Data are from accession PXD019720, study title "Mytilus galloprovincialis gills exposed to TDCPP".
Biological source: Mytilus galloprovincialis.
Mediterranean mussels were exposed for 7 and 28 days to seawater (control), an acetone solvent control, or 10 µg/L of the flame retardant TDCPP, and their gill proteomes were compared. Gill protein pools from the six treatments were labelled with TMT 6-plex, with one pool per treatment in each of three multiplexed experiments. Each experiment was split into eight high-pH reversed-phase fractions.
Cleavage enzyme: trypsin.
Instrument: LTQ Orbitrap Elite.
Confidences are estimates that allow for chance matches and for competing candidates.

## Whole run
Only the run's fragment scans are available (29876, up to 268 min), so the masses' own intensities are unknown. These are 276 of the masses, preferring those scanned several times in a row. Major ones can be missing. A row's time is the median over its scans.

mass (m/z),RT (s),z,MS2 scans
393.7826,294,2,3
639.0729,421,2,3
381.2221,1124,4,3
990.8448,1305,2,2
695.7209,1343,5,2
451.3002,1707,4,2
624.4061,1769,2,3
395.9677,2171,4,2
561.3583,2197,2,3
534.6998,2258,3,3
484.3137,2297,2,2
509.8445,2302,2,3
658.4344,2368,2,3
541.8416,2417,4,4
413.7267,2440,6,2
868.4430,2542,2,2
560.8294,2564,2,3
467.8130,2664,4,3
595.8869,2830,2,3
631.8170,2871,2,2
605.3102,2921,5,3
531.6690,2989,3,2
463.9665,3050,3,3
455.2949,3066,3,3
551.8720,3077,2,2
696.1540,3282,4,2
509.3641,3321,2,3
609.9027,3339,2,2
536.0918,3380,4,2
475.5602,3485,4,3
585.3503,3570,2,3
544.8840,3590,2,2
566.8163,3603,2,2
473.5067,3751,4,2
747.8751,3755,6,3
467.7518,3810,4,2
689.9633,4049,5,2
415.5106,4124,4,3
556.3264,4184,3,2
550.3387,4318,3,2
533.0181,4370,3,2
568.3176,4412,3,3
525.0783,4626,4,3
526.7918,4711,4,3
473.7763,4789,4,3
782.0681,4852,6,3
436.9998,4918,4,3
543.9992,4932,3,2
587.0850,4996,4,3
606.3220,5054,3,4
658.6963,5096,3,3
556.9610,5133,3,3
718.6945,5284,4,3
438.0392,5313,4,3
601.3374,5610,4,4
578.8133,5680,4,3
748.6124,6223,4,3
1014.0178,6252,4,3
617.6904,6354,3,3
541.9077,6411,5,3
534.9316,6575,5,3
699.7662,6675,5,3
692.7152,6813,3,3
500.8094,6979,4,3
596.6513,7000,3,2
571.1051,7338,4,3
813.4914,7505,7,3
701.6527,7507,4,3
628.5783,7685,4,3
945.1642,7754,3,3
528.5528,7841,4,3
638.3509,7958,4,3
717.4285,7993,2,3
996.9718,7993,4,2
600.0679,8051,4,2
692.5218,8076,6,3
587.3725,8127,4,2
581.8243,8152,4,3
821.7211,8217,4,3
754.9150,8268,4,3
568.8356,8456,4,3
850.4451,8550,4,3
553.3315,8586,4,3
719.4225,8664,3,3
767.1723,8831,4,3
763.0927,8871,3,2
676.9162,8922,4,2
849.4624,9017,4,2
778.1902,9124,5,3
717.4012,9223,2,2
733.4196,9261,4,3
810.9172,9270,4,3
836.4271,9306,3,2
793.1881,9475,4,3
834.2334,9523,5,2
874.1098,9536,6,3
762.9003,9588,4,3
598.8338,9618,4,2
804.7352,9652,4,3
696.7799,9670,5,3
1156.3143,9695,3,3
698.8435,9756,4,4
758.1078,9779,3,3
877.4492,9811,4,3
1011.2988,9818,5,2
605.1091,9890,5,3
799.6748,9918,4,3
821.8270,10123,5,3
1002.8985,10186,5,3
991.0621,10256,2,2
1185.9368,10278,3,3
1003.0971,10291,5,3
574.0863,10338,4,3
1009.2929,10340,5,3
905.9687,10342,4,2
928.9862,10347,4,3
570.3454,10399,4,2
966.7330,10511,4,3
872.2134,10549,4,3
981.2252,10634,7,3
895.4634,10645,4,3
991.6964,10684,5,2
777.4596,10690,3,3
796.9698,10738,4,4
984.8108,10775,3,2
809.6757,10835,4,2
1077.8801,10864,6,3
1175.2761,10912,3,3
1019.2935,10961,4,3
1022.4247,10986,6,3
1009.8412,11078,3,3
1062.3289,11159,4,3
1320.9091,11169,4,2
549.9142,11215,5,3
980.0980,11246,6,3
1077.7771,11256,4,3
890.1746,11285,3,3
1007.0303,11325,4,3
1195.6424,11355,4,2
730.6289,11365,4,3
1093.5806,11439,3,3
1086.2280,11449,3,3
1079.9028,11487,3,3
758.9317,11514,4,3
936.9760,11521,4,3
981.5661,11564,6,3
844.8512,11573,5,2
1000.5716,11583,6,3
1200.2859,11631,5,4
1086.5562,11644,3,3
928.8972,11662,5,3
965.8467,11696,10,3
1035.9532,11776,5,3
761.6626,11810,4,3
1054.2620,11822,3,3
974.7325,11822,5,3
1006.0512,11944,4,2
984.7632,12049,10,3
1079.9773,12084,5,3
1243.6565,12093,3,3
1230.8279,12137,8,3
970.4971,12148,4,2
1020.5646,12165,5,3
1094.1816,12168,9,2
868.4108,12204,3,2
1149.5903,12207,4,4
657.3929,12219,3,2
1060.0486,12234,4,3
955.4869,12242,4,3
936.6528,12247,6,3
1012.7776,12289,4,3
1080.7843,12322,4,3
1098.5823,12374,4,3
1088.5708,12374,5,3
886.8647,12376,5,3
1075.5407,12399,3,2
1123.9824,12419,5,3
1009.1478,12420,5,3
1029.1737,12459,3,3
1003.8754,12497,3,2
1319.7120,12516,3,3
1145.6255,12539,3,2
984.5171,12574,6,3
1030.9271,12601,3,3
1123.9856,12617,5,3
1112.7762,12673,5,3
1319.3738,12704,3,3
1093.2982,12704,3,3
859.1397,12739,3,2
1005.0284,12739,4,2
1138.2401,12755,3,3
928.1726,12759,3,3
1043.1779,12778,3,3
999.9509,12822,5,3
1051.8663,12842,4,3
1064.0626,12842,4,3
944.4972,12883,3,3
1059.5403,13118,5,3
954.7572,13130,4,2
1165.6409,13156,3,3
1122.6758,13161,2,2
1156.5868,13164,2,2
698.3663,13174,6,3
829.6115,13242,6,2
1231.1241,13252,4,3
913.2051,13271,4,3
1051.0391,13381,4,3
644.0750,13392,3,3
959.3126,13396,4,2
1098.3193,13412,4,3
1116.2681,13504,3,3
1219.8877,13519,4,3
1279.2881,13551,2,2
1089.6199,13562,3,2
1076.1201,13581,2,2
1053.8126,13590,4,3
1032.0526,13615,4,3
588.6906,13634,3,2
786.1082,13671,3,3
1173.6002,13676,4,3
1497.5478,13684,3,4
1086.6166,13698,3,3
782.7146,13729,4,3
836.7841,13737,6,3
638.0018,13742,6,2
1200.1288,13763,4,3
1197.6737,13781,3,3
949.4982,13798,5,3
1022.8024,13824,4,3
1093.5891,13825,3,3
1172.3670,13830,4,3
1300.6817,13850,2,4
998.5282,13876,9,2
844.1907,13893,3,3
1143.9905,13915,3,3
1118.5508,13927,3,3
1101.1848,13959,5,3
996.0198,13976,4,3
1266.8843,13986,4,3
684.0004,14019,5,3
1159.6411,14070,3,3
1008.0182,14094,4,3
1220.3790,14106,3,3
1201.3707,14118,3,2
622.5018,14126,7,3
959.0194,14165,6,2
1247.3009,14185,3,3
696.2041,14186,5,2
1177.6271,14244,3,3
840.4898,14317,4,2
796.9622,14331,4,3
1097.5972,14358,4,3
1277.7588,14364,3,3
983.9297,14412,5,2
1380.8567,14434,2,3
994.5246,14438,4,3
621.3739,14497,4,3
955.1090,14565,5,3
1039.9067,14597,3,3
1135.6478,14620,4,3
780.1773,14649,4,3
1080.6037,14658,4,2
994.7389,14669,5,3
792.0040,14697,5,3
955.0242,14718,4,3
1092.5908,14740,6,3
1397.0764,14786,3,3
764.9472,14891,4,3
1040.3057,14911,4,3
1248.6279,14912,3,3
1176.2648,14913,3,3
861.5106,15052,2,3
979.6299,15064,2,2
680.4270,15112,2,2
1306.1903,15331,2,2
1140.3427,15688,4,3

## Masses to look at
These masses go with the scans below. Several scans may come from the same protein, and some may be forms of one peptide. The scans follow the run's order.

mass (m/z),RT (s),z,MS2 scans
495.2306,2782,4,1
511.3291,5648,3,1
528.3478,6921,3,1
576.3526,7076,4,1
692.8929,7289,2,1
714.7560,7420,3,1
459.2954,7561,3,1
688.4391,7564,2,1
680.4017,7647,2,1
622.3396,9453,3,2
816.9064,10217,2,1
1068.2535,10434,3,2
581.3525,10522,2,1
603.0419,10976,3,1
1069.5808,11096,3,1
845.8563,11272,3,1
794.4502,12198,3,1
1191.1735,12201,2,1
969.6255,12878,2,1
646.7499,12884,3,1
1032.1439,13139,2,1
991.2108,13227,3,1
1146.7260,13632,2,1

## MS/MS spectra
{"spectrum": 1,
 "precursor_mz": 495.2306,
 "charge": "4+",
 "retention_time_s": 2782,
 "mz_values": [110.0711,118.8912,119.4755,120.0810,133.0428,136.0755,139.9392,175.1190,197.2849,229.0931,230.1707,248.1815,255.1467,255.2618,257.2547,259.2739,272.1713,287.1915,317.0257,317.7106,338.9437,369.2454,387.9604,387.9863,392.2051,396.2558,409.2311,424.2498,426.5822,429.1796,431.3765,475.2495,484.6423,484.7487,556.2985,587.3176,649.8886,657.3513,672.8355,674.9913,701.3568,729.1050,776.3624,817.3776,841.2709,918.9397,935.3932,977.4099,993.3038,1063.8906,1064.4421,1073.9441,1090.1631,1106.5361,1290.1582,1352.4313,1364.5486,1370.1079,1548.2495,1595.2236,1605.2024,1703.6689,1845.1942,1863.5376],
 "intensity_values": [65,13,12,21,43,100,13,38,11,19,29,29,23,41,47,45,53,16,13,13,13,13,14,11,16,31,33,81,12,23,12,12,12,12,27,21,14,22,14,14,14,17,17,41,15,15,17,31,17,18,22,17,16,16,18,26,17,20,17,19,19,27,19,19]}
Fragment matches: immonium H (110.0711) | immonium F (120.0810) | immonium C(cam) (133.0428) | immonium Y (136.0755) | y1 (175.1190) | internal-NN (229.0931) | tag ion (230.1707) | y2-NH3 (255.1467) | y2 (272.1713) | b1 (287.1915) | y3-NH3 (392.2051) | a2 (396.2558) | y3 (409.2311) | b2 (424.2498) | y4 (556.2985) | b3 (587.3176) | y5 (657.3513) | b4 (701.3568) | y6 (817.3776) | y7 (977.4099) | y8 (1064.4421)
ID: (+229.16)-GHYNNVSC(+57.02)C(+57.02)TFHPR (99%)
Source protein: Coatomer subunit alpha (MGAL_10B085042, A0A8B6EAM9)

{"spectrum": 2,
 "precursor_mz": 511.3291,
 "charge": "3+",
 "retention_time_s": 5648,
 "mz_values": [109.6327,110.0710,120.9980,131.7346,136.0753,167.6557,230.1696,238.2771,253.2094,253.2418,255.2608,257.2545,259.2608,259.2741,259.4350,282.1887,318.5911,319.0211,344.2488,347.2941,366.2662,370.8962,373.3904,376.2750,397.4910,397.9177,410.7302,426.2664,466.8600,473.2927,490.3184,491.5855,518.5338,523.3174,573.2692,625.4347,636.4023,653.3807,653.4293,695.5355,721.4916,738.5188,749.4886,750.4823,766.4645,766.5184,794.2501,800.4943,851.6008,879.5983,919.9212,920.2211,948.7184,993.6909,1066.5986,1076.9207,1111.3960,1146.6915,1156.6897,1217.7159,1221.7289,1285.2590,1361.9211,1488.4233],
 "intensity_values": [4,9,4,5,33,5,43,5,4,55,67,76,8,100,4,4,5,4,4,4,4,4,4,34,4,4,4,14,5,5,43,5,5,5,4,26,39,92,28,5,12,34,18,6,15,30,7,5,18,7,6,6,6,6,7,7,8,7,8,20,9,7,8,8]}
Fragment matches: immonium Y (136.0753) | tag ion (230.1696) | y1 (376.2750) | b2-NH3 (426.2664) | y2-NH3 (473.2927) | y2 (490.3184) | b3-NH3 (523.3174) | a4 (625.4347) | b4-NH3 (636.4023) | y3 (653.3807) | b4 (653.4293) | a5 (738.5188) | b5-NH3 (749.4886) | y4 (766.4645) | b5 (766.5184) | a6 (851.6008) | b6 (879.5983)
ID: (+229.16)-RGPLIIYNK(+229.16) (99%)
Source protein: Large subunit ribosomal protein L4e (MGAL_10B017633, A0A8B6BT14)

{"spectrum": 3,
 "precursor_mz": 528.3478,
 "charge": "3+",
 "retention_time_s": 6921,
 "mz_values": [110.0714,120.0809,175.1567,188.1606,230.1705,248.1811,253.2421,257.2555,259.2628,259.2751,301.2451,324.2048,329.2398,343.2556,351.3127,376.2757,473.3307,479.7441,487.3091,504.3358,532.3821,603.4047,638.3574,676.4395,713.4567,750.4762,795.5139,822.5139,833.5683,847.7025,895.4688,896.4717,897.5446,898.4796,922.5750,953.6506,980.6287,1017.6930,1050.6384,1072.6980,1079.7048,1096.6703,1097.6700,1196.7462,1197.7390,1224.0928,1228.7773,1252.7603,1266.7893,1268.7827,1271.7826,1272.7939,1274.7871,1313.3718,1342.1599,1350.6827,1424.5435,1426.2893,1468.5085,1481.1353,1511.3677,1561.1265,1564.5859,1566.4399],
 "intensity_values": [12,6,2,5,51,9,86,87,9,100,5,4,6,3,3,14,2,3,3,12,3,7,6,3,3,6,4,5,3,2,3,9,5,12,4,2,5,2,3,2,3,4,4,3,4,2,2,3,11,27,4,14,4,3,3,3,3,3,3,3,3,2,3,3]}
Fragment matches: immonium F (120.0809) | tag ion (230.1705) | a1 (301.2451) | b1 (329.2398) | y1 (376.2757) | y2-NH3 (487.3091) | y2 (504.3358) | y3 (603.4047) | y4 (750.4762) | b3 (833.5683) | y5 (897.5446) | b4 (980.6287) | b5 (1079.7048)
ID: (+229.16)-VK(+229.16)FFVQK(+229.16) (90%)
Source protein: Rho GDP-dissociation inhibitor 3 (MGAL_10B057277, A0A8B6CIZ4)

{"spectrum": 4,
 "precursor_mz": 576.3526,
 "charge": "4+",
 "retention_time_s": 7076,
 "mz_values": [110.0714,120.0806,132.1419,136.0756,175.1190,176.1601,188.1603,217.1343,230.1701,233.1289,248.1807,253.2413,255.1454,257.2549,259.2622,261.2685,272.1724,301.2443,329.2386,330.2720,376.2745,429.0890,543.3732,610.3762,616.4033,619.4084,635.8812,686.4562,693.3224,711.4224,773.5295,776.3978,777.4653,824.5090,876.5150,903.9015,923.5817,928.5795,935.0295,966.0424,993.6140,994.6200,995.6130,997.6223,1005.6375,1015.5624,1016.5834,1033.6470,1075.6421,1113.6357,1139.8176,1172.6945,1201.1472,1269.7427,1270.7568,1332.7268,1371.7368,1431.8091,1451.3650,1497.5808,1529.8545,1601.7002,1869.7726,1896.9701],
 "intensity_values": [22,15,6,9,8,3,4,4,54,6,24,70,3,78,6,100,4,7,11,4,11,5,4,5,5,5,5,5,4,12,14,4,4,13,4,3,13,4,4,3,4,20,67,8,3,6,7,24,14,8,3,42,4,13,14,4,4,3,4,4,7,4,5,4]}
Fragment matches: immonium F (120.0806) | immonium Y (136.0756) | y1 (175.1190) | tag ion (230.1701) | y2-NH3 (255.1454) | y2 (272.1724) | y4 (686.4562) | b3 (773.5295) | y6 (928.5795) | y13++ (993.6140) | b5 (1033.6470) | y7 (1075.6421) | y8 (1172.6945) | y9 (1269.7427) | y9 iso1 (1270.7568) | y11 (1529.8545)
ID: (+229.16)-SK(+229.16)VPYPPFELGK(+229.16)PR (99%)
Source protein: Sidoreflexin (MGAL_10B056904, A0A8B6FBT1)

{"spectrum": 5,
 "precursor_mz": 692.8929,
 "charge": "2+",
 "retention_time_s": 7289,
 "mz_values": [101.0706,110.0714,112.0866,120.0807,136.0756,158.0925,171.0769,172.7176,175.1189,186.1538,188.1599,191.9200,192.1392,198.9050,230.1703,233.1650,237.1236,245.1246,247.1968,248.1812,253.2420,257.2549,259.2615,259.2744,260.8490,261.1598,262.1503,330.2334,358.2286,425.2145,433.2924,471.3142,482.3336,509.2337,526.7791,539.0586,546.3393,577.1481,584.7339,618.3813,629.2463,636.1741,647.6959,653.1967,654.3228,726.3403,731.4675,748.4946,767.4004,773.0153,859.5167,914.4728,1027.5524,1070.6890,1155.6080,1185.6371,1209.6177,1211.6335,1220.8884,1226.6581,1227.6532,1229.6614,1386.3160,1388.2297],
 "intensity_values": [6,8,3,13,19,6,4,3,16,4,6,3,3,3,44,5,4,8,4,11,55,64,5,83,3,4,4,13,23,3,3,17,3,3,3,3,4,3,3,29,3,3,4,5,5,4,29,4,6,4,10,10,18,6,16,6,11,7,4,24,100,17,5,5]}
Fragment matches: immonium Q (101.0706) | immonium R-NH3 (112.0866) | immonium F (120.0807) | immonium Y (136.0756) | y1-NH3 (158.0925) | y1 (175.1189) | tag ion (230.1703) | y2-NH3 (245.1246) | y2 (262.1503) | a1 (330.2334) | b1 (358.2286) | y3 (425.2145) | b2 (471.3142) | y4-NH3 (509.2337) | b3 (618.3813) | y5 (654.3228) | b4 (731.4675) | y6 (767.4004) | b5 (859.5167) | y7 (914.4728) | y8 (1027.5524)
ID: (+229.16)-QLFLQTYSR (99%)
Source protein: Coatomer subunit alpha (MGAL_10B085042, A0A8B6EAM9)

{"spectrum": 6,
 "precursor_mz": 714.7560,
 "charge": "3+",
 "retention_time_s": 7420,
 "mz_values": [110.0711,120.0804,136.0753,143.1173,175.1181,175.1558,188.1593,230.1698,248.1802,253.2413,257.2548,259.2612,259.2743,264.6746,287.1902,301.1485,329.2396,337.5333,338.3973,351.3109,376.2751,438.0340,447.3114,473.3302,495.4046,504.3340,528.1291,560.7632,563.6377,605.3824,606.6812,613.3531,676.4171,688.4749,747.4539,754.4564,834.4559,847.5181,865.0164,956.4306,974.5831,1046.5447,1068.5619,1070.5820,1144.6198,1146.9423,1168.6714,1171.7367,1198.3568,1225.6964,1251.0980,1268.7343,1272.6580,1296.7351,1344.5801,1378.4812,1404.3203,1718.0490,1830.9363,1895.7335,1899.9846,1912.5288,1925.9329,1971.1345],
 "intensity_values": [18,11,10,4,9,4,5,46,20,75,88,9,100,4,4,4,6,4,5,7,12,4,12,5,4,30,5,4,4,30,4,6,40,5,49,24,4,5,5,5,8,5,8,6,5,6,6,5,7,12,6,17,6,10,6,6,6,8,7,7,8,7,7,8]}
Fragment matches: immonium F (120.0804) | tag ion (230.1698) | internal-AATG (301.1485) | y1 (376.2751) | y2 (447.3114) | y3 (504.3340) | y4 (605.3824) | b7++ (613.3531) | y5 (676.4171) | b2 (688.4749) | y6 (747.4539) | y9 (974.5831) | b6 (1168.6714) | b7 (1225.6964) | a8 (1268.7343) | b8 (1296.7351)
ID: (+229.16)-TK(+229.16)GFFEGAVAATGAK(+229.16) (99%)
Source protein: Coatomer subunit alpha (MGAL_10B085042, A0A8B6EAM9)

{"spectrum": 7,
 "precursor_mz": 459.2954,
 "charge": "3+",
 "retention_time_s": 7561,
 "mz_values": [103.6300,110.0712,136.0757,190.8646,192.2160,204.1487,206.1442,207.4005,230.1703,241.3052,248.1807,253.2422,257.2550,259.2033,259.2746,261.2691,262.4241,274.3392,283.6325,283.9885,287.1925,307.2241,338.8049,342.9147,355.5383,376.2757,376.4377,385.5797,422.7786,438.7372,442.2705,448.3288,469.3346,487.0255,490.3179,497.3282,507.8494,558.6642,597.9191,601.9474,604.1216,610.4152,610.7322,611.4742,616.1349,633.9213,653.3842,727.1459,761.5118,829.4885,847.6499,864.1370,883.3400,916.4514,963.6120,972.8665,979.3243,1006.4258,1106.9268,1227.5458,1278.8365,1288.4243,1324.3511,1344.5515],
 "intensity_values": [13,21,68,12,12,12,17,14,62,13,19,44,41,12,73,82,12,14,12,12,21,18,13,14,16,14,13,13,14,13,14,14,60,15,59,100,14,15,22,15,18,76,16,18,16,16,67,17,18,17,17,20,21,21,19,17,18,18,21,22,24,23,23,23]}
Compared with scan 2, the neutral mass is about 156.10 Da lighter. The peaks in common include scan 2's y1, y2 and y3. Moved by the same mass: scan 2's b4 to 497.3282 (b3 here), b5 to 610.4152 (b4 here).
Fragment matches: immonium Y (136.0757) | tag ion (230.1703) | b1 (287.1925) | y1 (376.2757) | a3 (469.3346) | y2 (490.3179) | b3 (497.3282) | b4 (610.4152) | y3 (653.3842)
ID: (+229.16)-GPLIIYNK(+229.16) (99%)
Source protein: Large subunit ribosomal protein L4e (MGAL_10B017633, A0A8B6BT14)

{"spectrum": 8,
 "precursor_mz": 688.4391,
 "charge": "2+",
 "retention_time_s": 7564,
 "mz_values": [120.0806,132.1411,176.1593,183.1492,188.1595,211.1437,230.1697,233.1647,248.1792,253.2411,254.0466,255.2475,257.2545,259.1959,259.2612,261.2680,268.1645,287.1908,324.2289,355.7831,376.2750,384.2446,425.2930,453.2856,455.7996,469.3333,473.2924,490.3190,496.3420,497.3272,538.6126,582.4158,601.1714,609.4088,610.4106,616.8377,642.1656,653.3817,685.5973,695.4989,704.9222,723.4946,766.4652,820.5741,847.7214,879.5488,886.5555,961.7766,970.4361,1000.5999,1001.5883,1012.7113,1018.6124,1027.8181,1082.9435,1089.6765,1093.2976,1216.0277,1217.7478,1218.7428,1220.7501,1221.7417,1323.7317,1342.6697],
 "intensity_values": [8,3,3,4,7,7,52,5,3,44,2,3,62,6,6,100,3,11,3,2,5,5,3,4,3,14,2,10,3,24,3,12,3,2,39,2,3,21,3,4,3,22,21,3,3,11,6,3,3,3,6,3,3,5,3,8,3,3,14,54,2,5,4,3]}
Same neutral mass as scan 7, in a different charge state and at about the same time. Shared peaks include scan 7's b1, b3, b4, y1, y2 and y3.
Fragment matches: tag ion (230.1697) | a1 (259.1959) | b1 (287.1908) | internal-PLI (324.2289) | y1 (376.2750) | b2 (384.2446) | a3 (469.3333) | y2-NH3 (473.2924) | y2 (490.3190) | b3 (497.3272) | a4 (582.4158) | b4 (610.4106) | y3 (653.3817) | a5 (695.4989) | b5 (723.4946) | y4 (766.4652) | y5 (879.5488) | b6 (886.5555) | b7 (1000.5999) | y7 (1089.6765)
ID: (+229.16)-GPLIIYNK(+229.16) (99%)
Source protein: Large subunit ribosomal protein L4e (MGAL_10B017633, A0A8B6BT14)

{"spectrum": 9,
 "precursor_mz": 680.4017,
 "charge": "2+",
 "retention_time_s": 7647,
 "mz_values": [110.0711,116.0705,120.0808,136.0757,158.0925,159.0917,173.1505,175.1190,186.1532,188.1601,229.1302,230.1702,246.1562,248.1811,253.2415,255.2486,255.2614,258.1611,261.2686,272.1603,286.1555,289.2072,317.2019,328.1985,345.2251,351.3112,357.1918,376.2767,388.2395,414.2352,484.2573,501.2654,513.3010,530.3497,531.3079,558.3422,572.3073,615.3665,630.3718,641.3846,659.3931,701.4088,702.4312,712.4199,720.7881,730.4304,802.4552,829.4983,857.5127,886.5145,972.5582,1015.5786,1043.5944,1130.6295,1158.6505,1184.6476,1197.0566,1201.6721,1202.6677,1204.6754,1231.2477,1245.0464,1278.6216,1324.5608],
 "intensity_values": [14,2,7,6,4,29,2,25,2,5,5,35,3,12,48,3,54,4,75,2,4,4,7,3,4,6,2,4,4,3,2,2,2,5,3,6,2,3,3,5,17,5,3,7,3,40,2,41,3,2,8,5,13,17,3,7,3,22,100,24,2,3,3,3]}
Fragment matches: y1-NH3 (158.0925) | immonium W (159.0917) | y1 (175.1190) | y2-NH3 (229.1302) | tag ion (230.1702) | y2 (246.1562) | internal-GLT (272.1603) | a1 (289.2072) | b1 (317.2019) | y3-NH3 (328.1985) | y3 (345.2251) | internal-AVW (357.1918) | b2 (388.2395) | y10-H2O++ (513.3010) | a4 (530.3497) | y4 (531.3079) | b4 (558.3422) | y5 (630.3718) | b5-H2O (641.3846) | b5 (659.3931) | y6 (701.4088) | a6 (702.4312) | b6-H2O (712.4199) | b6 (730.4304) | y7 (802.4552) | b7 (829.4983) | y9 (972.5582) | b8 (1015.5786) | y10 (1043.5944)
ID: (+229.16)-SAGLTAVWVAR (99%)
Source protein: Coatomer subunit alpha (MGAL_10B085042, A0A8B6EAM9)

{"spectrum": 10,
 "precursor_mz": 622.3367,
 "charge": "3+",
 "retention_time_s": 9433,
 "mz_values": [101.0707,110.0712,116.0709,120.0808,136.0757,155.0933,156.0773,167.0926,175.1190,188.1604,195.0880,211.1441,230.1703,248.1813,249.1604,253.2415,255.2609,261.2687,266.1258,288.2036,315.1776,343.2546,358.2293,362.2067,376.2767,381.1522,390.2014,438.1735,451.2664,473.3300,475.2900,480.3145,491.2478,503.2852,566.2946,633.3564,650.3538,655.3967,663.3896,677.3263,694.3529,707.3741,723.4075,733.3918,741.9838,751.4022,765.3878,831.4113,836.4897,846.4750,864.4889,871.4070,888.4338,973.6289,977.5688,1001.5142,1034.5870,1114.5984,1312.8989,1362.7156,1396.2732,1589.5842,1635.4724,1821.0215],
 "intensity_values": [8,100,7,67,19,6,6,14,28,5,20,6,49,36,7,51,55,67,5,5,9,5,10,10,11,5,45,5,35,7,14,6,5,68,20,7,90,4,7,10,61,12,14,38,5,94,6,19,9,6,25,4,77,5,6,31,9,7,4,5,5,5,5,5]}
Fragment matches: immonium Q (101.0707) | immonium H (110.0712) | immonium F (120.0808) | immonium Y (136.0757) | internal-GH-CO (167.0926) | y1 (175.1190) | internal-GH (195.0880) | tag ion (230.1703) | internal-HQ (266.1258) | y2 (288.2036) | a1 (362.2067) | internal-HQD (381.1522) | b1 (390.2014) | internal-GHQD (438.1735) | y3 (451.2664) | a2 (475.2900) | b2 (503.2852) | y4 (566.2946) | b3 (650.3538) | y5-NH3 (677.3263) | y5 (694.3529) | a4 (723.4075) | b4-H2O (733.3918) | b4 (751.4022) | y6 (831.4113) | a5 (836.4897) | b5-H2O (846.4750) | b5 (864.4889) | y7-NH3 (871.4070) | y7 (888.4338) | b6 (977.5688) | y8 (1001.5142) | b7 (1034.5870) | y9 (1114.5984) | y11 (1362.7156)
ID: (+229.16)-C(+57.02)LFTLLGHQDYIR (99%)
Source protein: Coatomer subunit alpha (MGAL_10B085042, A0A8B6EAM9)

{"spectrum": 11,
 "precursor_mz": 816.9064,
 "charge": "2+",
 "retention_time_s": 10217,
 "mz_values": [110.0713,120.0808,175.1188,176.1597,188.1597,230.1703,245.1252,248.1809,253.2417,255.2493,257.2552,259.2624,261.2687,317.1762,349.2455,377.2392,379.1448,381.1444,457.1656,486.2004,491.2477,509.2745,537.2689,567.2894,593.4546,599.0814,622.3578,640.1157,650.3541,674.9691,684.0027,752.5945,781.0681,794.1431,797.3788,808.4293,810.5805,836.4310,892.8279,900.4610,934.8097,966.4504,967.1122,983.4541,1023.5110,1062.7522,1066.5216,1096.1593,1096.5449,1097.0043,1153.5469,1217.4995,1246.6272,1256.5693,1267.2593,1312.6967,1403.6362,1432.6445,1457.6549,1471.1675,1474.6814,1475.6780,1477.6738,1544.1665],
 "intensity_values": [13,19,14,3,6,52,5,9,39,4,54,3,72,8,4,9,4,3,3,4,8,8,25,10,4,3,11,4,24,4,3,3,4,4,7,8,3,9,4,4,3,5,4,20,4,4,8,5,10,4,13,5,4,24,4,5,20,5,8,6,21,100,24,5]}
Fragment matches: immonium F (120.0808) | y1 (175.1188) | tag ion (230.1703) | y2-NH3 (245.1252) | a1 (349.2455) | b1 (377.2392) | a2 (509.2745) | b2 (537.2689) | y5 (567.2894) | a3 (622.3578) | b3 (650.3541) | y7 (797.3788) | b4 (836.4310) | y8 (983.4541) | b6 (1066.5216) | y9 (1096.5449) | b7 (1153.5469) | y10 (1256.5693)
ID: (+229.16)-FC(+57.02)IWTESAFSR (99%)
Source protein: Large subunit ribosomal protein L4e (MGAL_10B017633, A0A8B6BT14)

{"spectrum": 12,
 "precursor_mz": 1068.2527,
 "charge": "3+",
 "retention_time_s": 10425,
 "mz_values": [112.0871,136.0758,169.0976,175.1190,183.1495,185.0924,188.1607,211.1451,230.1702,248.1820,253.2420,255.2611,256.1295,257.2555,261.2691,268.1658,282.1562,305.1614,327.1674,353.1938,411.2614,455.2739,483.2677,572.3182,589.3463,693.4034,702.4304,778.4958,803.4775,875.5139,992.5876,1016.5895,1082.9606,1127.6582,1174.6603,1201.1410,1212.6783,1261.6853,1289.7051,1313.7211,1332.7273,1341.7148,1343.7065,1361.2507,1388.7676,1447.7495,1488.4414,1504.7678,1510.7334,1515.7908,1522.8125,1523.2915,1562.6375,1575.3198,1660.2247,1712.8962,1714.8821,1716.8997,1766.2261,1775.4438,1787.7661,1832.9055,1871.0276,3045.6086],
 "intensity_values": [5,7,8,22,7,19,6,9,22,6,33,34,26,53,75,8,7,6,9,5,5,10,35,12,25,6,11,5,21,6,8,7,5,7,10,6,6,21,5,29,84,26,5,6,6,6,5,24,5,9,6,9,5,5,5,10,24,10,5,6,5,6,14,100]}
Fragment matches: immonium R-NH3 (112.0871) | immonium Y (136.0758) | internal-PA (169.0976) | y1 (175.1190) | internal-PL-CO (183.1495) | b2 (185.0924) | internal-PL (211.1451) | tag ion (230.1702) | b3 (256.1295) | internal-PAV (268.1658) | y2-NH3 (305.1614) | b4 (327.1674) | internal-PLIS (411.2614) | a5 (455.2739) | b5 (483.2677) | y5-NH3 (572.3182) | y5 (589.3463) | b7 (693.4034) | y6 (702.4304) | y7 (803.4775) | b9-H2O (875.5139) | b10 (992.5876) | y9 (1016.5895) | y11 (1174.6603) | b12 (1212.6783) | y12 (1261.6853) | a13 (1313.7211) | y13 (1332.7273) | b13 (1341.7148) | y14 (1447.7495) | y15 (1504.7678) | b16 (1871.0276)
ID: (+42.01)-AAAARPLISVYGEK(+229.16)GDASGTNVTLPAVFR (99%)
Source protein: Large subunit ribosomal protein L4e (MGAL_10B017633, A0A8B6BT14)

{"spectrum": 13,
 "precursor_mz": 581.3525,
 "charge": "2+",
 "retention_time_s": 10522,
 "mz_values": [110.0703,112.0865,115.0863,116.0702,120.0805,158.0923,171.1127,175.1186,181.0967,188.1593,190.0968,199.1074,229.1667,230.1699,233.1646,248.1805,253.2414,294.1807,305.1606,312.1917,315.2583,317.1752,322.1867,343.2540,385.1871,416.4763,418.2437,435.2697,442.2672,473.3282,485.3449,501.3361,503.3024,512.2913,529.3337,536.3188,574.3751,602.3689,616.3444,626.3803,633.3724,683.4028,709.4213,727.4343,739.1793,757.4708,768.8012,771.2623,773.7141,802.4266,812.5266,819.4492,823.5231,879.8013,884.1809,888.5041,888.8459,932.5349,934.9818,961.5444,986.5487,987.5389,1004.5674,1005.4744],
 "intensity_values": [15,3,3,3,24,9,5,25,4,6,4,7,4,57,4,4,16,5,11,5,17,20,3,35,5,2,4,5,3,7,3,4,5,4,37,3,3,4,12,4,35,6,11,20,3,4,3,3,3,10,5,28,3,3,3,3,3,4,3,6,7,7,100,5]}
Fragment matches: immonium R-NH3 (112.0865) | immonium F (120.0805) | y1-NH3 (158.0923) | internal-PT-CO (171.1127) | y1 (175.1186) | internal-PT-H2O (181.0967) | internal-PT (199.1074) | tag ion (230.1699) | a1 (315.2583) | b1 (343.2540) | internal-WPT (385.1871) | y3-NH3 (418.2437) | y3 (435.2697) | a2 (501.3361) | b2 (529.3337) | y4 (536.3188) | y5-NH3 (616.3444) | b3 (626.3803) | y5 (633.3724) | b4-H2O (709.4213) | b4 (727.4343) | y6-NH3 (802.4266) | y6 (819.4492)
ID: (+229.16)-LWPTFIR (85%); alternatively (+229.16)-LWPTIFR (10%)
These differ by one swap of neighbours.
Source protein: DNA 3'-5' helicase (MGAL_10B088608, A0A8B6DWX1)

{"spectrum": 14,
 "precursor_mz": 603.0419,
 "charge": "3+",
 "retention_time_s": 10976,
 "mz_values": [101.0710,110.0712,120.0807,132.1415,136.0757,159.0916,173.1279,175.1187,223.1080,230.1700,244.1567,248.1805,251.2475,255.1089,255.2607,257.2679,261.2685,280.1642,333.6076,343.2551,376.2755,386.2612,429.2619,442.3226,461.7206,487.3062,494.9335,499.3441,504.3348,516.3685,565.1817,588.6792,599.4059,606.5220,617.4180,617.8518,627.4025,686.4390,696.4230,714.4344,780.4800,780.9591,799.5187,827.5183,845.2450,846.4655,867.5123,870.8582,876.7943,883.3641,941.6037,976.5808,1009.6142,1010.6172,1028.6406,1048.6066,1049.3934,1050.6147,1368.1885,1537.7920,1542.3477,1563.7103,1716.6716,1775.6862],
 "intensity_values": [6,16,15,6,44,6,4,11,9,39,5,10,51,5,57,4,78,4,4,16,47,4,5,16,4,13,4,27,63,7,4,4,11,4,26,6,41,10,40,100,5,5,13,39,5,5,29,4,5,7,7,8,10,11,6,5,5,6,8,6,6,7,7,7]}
Fragment matches: immonium Q (101.0710) | immonium Y (136.0757) | tag ion (230.1700) | y2-NH3++ (244.1567) | b1 (343.2551) | y1 (376.2755) | b2 (442.3226) | y2-NH3 (487.3062) | b3 (499.3441) | y2 (504.3348) | y3-H2O (599.4059) | y3 (617.4180) | b4 (627.4025) | a5 (686.4390) | b5-H2O (696.4230) | b5 (714.4344) | y4 (780.4800) | a6 (799.5187) | b6 (827.5183) | y5 (867.5123) | b8-NH3 (1010.6172)
ID: (+229.16)-LVGQSIISYLQK(+229.16) (99%)
Source protein: Coatomer subunit alpha (MGAL_10B085042, A0A8B6EAM9)

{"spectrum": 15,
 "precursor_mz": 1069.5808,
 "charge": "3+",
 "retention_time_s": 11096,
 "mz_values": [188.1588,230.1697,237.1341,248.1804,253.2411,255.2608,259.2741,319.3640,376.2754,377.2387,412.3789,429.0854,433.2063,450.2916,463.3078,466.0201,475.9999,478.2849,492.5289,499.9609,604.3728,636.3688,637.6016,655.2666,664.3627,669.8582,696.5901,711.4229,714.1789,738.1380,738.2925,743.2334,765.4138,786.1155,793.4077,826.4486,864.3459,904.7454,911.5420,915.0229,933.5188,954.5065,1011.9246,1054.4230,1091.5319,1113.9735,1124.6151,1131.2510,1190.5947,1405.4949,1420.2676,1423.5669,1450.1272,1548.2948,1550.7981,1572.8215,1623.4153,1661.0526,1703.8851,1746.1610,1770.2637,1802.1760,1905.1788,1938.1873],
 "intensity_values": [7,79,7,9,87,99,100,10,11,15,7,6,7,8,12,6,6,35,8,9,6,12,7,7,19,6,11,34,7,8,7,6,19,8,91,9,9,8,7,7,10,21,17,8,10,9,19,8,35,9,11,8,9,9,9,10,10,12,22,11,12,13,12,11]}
Fragment matches: tag ion (230.1697) | y1 (376.2754) | b1 (377.2387) | a2 (450.2916) | y2 (463.3078) | b2 (478.2849) | a3 (636.3688) | b3 (664.3627) | y4 (711.4229) | a4 (765.4138) | b4 (793.4077) | y5 (826.4486) | y6 (954.5065) | b8 (1091.5319) | y8 (1124.6151) | b9 (1190.5947)
ID: (+229.16)-FTWEPGSGVPRPQSTLLGIQDTFSK(+229.16) (99%)
Source protein: Uncharacterized protein (MGAL_10B020840, A0A8B6FGP2)

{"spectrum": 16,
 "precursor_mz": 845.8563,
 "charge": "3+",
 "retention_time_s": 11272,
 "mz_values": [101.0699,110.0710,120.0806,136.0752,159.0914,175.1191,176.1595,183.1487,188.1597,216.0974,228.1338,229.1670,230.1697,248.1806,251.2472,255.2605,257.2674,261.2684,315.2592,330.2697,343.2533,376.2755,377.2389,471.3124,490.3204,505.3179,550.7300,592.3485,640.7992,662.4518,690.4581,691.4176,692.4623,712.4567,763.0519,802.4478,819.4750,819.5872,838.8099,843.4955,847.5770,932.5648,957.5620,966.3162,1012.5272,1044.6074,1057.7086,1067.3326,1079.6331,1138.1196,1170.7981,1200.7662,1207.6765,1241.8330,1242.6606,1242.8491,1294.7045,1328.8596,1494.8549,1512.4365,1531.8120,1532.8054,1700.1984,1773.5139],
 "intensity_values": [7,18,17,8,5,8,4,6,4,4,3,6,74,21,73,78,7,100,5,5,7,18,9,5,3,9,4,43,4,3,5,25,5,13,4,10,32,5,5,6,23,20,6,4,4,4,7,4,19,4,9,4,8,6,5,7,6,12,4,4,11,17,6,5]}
Fragment matches: immonium Q (101.0699) | immonium F (120.0806) | tag ion (230.1697) | y1 (376.2755) | b1 (377.2389) | b2 (490.3204) | y2 (505.3179) | y3 (592.3485) | y4 (691.4176) | y5-NH3 (802.4478) | y5 (819.4750) | a3 (819.5872) | b3 (847.5770) | y6 (932.5648) | b5 (1057.7086) | y7 (1079.6331) | b6 (1170.7981) | y8 (1207.6765) | b7 (1241.8330) | y9 (1294.7045) | b8 (1328.8596)
ID: (+229.16)-FLK(+229.16)PILASQFLQVSEK(+229.16) (99%)
Source protein: Uncharacterized protein (MGAL_10B041587, A0A8B6DS85)

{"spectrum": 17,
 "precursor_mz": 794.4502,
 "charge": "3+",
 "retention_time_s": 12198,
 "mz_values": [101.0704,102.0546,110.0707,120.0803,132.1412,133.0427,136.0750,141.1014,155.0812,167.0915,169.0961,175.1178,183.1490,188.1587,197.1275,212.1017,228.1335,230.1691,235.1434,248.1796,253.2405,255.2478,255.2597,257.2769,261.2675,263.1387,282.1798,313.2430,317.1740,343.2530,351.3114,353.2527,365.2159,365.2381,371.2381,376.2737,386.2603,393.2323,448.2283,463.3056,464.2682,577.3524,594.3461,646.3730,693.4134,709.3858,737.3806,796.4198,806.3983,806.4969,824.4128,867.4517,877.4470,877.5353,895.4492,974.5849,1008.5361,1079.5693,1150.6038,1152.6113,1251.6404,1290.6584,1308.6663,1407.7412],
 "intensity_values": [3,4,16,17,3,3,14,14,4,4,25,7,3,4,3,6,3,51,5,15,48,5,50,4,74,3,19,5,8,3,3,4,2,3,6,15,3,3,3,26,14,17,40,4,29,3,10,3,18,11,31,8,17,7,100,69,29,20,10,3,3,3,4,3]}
Fragment matches: immonium C(cam) (133.0427) | immonium Y (136.0750) | internal-PA-CO (141.1014) | internal-PA (169.0961) | internal-VP (197.1275) | tag ion (230.1691) | internal-PAL (282.1798) | a1 (365.2381) | y1 (376.2737) | b1 (393.2323) | y2 (463.3056) | b2 (464.2682) | b3 (577.3524) | y3 (594.3461) | y4 (693.4134) | a4 (709.3858) | b4 (737.3806) | a5 (796.4198) | b5-H2O (806.3983) | y5 (806.4969) | b5 (824.4128) | a6 (867.4517) | b6-H2O (877.4470) | y6 (877.5353) | b6 (895.4492) | y7 (974.5849) | b7 (1008.5361) | b8 (1079.5693) | b9 (1150.6038) | b11-H2O (1290.6584) | b11 (1308.6663) | b12 (1407.7412)
ID: (+229.16)-YAIC(+57.02)SAIAATGVPALVMSK(+229.16) (99%)
Source protein: Large subunit ribosomal protein L4e (MGAL_10B017633, A0A8B6BT14)

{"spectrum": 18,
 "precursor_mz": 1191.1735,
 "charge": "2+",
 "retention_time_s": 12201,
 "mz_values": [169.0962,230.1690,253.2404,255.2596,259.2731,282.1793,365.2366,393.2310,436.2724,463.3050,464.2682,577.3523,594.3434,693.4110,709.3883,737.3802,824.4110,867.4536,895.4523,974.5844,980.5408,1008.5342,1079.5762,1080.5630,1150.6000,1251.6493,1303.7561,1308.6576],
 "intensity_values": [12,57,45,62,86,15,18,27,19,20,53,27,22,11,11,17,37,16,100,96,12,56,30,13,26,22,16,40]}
The same neutral mass as scan 17, at another charge and at about the same time. Recurring here: scan 17's b6, b7, b8, b9, y2, y3, y4 and y7.
Fragment matches: internal-PA (169.0962) | tag ion (230.1690) | internal-PAL (282.1793) | a1 (365.2366) | b1 (393.2310) | a2 (436.2724) | y2 (463.3050) | b2 (464.2682) | b3 (577.3523) | y3 (594.3434) | y4 (693.4110) | a4 (709.3883) | b4 (737.3802) | b5 (824.4110) | a6 (867.4536) | b6 (895.4523) | y7 (974.5844) | a7 (980.5408) | b7 (1008.5342) | b8 (1079.5762) | b9 (1150.6000) | b10 (1251.6493)
ID: (+229.16)-YAIC(+57.02)SAIAATGVPALVMSK(+229.16) (99%)
Source protein: Large subunit ribosomal protein L4e (MGAL_10B017633, A0A8B6BT14)

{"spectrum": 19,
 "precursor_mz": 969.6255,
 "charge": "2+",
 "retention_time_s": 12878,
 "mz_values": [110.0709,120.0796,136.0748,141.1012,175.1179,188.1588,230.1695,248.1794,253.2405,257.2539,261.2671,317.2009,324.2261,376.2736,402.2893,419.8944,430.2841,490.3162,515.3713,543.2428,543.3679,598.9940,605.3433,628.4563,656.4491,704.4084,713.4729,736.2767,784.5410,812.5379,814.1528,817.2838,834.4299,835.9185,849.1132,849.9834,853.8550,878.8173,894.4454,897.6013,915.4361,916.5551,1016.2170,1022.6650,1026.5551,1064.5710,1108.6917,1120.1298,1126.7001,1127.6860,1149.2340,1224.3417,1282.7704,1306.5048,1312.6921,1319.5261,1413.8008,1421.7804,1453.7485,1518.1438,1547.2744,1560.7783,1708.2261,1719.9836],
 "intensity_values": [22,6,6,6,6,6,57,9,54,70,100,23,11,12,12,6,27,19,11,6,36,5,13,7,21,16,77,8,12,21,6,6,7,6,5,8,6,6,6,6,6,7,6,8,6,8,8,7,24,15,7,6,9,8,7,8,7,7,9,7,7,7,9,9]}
Fragment matches: tag ion (230.1695) | b1 (317.2009) | internal-PLL (324.2261) | y1 (376.2736) | a2 (402.2893) | b2 (430.2841) | y2 (490.3162) | a3 (515.3713) | b3 (543.3679) | y3 (605.3433) | a4 (628.4563) | b4 (656.4491) | y4 (704.4084) | b5 (713.4729) | a6 (784.5410) | b6 (812.5379) | y6 (916.5551) | b8 (1022.6650) | y8-H2O (1108.6917) | y8 (1126.7001) | y10 (1282.7704)
ID: (+229.16)-SILLGVPLLVVDNK(+229.16) (99%)
Source protein: Coatomer subunit alpha (MGAL_10B085042, A0A8B6EAM9)

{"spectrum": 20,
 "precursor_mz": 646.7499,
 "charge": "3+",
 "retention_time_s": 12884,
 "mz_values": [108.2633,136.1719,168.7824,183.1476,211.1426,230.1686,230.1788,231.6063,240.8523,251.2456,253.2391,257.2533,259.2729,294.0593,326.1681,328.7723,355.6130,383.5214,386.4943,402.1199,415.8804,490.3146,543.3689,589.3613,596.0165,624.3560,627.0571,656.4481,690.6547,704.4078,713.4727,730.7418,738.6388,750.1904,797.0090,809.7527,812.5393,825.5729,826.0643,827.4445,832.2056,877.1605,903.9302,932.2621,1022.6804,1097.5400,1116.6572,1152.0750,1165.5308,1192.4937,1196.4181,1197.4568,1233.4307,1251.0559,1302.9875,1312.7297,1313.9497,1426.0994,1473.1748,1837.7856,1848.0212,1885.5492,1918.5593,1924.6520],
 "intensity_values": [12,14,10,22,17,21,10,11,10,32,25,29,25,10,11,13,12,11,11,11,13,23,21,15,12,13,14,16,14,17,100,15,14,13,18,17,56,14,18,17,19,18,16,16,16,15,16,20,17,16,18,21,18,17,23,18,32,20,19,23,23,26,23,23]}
The same neutral mass as scan 19, in a different charge state and at about the same time. Shared peaks include scan 19's b3, b4, b5, b6, b8, y2 and y4.
Fragment matches: tag ion (230.1686) | y2 (490.3146) | b3 (543.3689) | b4 (656.4481) | y4 (704.4078) | b5 (713.4727) | b6 (812.5393) | b8 (1022.6804)
ID: (+229.16)-SILLGVPLLVVDNK(+229.16) (99%)
Source protein: Coatomer subunit alpha (MGAL_10B085042, A0A8B6EAM9)

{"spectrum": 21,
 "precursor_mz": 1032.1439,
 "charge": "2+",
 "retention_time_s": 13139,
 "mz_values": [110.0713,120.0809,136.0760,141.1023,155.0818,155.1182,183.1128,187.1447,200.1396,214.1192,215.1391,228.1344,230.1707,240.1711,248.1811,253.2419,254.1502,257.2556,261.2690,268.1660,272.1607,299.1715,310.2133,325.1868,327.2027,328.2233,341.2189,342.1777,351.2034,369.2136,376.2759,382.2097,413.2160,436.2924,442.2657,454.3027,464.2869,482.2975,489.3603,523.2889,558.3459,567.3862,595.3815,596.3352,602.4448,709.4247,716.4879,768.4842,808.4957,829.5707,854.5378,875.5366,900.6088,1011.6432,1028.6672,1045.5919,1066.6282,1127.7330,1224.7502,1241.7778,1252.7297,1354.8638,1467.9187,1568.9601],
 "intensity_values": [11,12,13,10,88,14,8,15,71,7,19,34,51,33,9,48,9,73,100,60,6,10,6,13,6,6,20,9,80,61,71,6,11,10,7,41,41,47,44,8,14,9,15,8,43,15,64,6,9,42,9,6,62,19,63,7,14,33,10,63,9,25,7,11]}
Fragment matches: a2 (200.1396) | b2 (228.1344) | tag ion (230.1707) | internal-GIT-H2O (254.1502) | internal-IPG (268.1660) | internal-GIT (272.1607) | internal-VQA (299.1715) | internal-ITL-H2O (310.2133) | b3 (325.1868) | internal-INV (327.2027) | internal-ITL (328.2233) | internal-LIN (341.2189) | internal-NVQ (342.1777) | internal-PGIT (369.2136) | y1 (376.2759) | b4 (382.2097) | internal-NVQA (413.2160) | internal-TLIN (442.2657) | internal-LNLL (454.3027) | internal-PGITL (482.2975) | y2 (489.3603) | internal-PGITLI (595.3815) | b6 (596.3352) | y3 (602.4448) | b7 (709.4247) | y4 (716.4879) | y5 (829.5707) | y6 (900.6088) | y7-NH3 (1011.6432) | y7 (1028.6672) | y8 (1127.7330) | y9-NH3 (1224.7502) | y9 (1241.7778) | y10 (1354.8638)
ID: NIPGITLINVQALNLLK(+229.16) (99%)
Source protein: Large subunit ribosomal protein L4e (MGAL_10B017633, A0A8B6BT14)

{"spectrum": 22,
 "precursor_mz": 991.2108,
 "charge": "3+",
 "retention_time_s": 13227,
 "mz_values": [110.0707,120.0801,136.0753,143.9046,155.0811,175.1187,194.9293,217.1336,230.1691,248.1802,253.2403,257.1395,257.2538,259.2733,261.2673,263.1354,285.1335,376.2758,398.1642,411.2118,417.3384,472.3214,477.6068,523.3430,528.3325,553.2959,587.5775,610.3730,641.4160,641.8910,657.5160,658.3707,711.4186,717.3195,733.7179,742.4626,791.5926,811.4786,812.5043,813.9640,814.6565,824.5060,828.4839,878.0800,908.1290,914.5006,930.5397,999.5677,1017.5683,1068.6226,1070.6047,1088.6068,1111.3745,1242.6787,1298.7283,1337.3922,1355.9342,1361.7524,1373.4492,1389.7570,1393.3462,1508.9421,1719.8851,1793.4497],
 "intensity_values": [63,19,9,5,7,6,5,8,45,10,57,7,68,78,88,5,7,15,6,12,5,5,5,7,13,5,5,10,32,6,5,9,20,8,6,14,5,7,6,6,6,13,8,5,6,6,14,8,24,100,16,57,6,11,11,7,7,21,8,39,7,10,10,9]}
Fragment matches: immonium H (110.0707) | immonium F (120.0801) | internal-PG (155.0811) | tag ion (230.1691) | internal-FH-CO (257.1395) | internal-FH (285.1335) | y1 (376.2758) | y2 (523.3430) | b4 (528.3325) | y3 (610.3730) | b5 (641.4160) | y4 (711.4186) | b6 (742.4626) | b7-H2O (811.4786) | y5 (824.5060) | b8 (930.5397) | b9-H2O (999.5677) | b9 (1017.5683) | y7 (1068.6226) | b10-H2O (1070.6047) | b10 (1088.6068) | b12 (1242.6787) | y9 (1298.7283) | a13 (1361.7524) | b13 (1389.7570)
ID: (+229.16)-GGALLTSTSAPGFHFMVPFLTSFK(+229.16) (99%)
Source protein: Band 7 domain-containing protein (MGAL_10B043190, A0A8B6GGD0)

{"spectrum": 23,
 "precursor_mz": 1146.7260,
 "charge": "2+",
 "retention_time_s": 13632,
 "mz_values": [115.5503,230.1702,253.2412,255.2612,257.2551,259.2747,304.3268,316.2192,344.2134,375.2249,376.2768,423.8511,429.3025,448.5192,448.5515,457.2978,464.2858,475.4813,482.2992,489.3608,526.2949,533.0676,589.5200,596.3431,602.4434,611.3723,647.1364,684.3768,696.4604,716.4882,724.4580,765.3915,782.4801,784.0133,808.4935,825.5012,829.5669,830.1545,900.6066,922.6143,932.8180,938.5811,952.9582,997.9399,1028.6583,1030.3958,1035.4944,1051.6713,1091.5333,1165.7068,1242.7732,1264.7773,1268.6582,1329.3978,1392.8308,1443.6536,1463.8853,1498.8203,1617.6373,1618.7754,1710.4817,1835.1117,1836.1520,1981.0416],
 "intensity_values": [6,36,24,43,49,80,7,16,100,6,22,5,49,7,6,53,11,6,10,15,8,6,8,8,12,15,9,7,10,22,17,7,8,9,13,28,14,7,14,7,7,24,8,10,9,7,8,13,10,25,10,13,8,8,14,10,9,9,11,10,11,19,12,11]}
Against scan 21, the neutral mass is about 229.16 Da heavier. Shared peaks include that scan's y1, y2, y3, y4, y5, y6 and y7. Moved by the same mass: scan 21's b2 to 457.2978, b4 to 611.3723, b6 to 825.5012, b7 to 938.5811.
Fragment matches: tag ion (230.1702) | a1 (316.2192) | b1 (344.2134) | y1 (376.2768) | a2 (429.3025) | b2 (457.2978) | internal-PGITL (482.2992) | y2 (489.3608) | y3 (602.4434) | b4 (611.3723) | a5 (696.4604) | y4 (716.4882) | b5 (724.4580) | b6 (825.5012) | y5 (829.5669) | y6 (900.6066) | b7 (938.5811) | y7 (1028.6583) | b8 (1051.6713) | b9 (1165.7068) | b10 (1264.7773) | b11 (1392.8308) | b12 (1463.8853) | y15 (1836.1520)
ID: (+229.16)-NIPGITLINVQALNLLK(+229.16) (99%)
Source protein: Large subunit ribosomal protein L4e (MGAL_10B017633, A0A8B6BT14)

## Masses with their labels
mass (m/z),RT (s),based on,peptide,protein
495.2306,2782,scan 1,(+229.16)-GHYNNVSC(+57.02)C(+57.02)TFHPR,Coatomer subunit alpha (A0A8B6EAM9)
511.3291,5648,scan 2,(+229.16)-RGPLIIYNK(+229.16),Large subunit ribosomal protein L4e (A0A8B6BT14)
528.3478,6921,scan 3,(+229.16)-VK(+229.16)FFVQK(+229.16),Rho GDP-dissociation inhibitor 3 (A0A8B6CIZ4)
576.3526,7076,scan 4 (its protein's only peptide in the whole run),(+229.16)-SK(+229.16)VPYPPFELGK(+229.16)PR,Sidoreflexin (A0A8B6FBT1) (rests on one peptide)
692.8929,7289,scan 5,(+229.16)-QLFLQTYSR,Coatomer subunit alpha (A0A8B6EAM9)
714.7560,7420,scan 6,(+229.16)-TK(+229.16)GFFEGAVAATGAK(+229.16),Coatomer subunit alpha (A0A8B6EAM9)
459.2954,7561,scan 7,(+229.16)-GPLIIYNK(+229.16),Large subunit ribosomal protein L4e (A0A8B6BT14)
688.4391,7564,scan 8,(+229.16)-GPLIIYNK(+229.16),Large subunit ribosomal protein L4e (A0A8B6BT14)
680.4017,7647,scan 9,(+229.16)-SAGLTAVWVAR,Coatomer subunit alpha (A0A8B6EAM9)
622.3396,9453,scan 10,(+229.16)-C(+57.02)LFTLLGHQDYIR,Coatomer subunit alpha (A0A8B6EAM9)
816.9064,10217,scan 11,(+229.16)-FC(+57.02)IWTESAFSR,Large subunit ribosomal protein L4e (A0A8B6BT14)
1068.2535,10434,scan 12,(+42.01)-AAAARPLISVYGEK(+229.16)GDASGTNVTLPAVFR,Large subunit ribosomal protein L4e (A0A8B6BT14)
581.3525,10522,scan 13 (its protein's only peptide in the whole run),(+229.16)-LWPTFIR,DNA 3'-5' helicase (A0A8B6DWX1) (rests on one peptide)
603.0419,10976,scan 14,(+229.16)-LVGQSIISYLQK(+229.16),Coatomer subunit alpha (A0A8B6EAM9)
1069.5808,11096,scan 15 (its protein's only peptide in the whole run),(+229.16)-FTWEPGSGVPRPQSTLLGIQDTFSK(+229.16),Uncharacterized protein (A0A8B6FGP2) (rests on one peptide)
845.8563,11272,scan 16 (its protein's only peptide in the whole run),(+229.16)-FLK(+229.16)PILASQFLQVSEK(+229.16),Uncharacterized protein (A0A8B6DS85) (rests on one peptide)
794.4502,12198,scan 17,(+229.16)-YAIC(+57.02)SAIAATGVPALVMSK(+229.16),Large subunit ribosomal protein L4e (A0A8B6BT14)
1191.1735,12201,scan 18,(+229.16)-YAIC(+57.02)SAIAATGVPALVMSK(+229.16),Large subunit ribosomal protein L4e (A0A8B6BT14)
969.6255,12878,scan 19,(+229.16)-SILLGVPLLVVDNK(+229.16),Coatomer subunit alpha (A0A8B6EAM9)
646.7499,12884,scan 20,(+229.16)-SILLGVPLLVVDNK(+229.16),Coatomer subunit alpha (A0A8B6EAM9)
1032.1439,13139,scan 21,NIPGITLINVQALNLLK(+229.16),Large subunit ribosomal protein L4e (A0A8B6BT14)
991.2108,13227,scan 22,(+229.16)-GGALLTSTSAPGFHFMVPFLTSFK(+229.16),Band 7 domain-containing protein (A0A8B6GGD0)
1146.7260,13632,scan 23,(+229.16)-NIPGITLINVQALNLLK(+229.16),Large subunit ribosomal protein L4e (A0A8B6BT14)

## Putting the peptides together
- Scans 1, 5, 6, 9, 10, 14, 19 and 20: 7 peptides of Coatomer subunit alpha (MGAL_10B085042, A0A8B6EAM9). These scans cover residues 85-97, 249-262, 415-425, 622-633, 815-829, 958-966 and 1032-1045 of its 1225 residues.
- Scans 2, 7, 8, 11, 12, 17, 18, 21 and 23: 6 peptides of Large subunit ribosomal protein L4e (MGAL_10B017633, A0A8B6BT14). These scans cover residues 369-397, 490-508, 573-581, 591-607 and 617-627 of its 769 residues.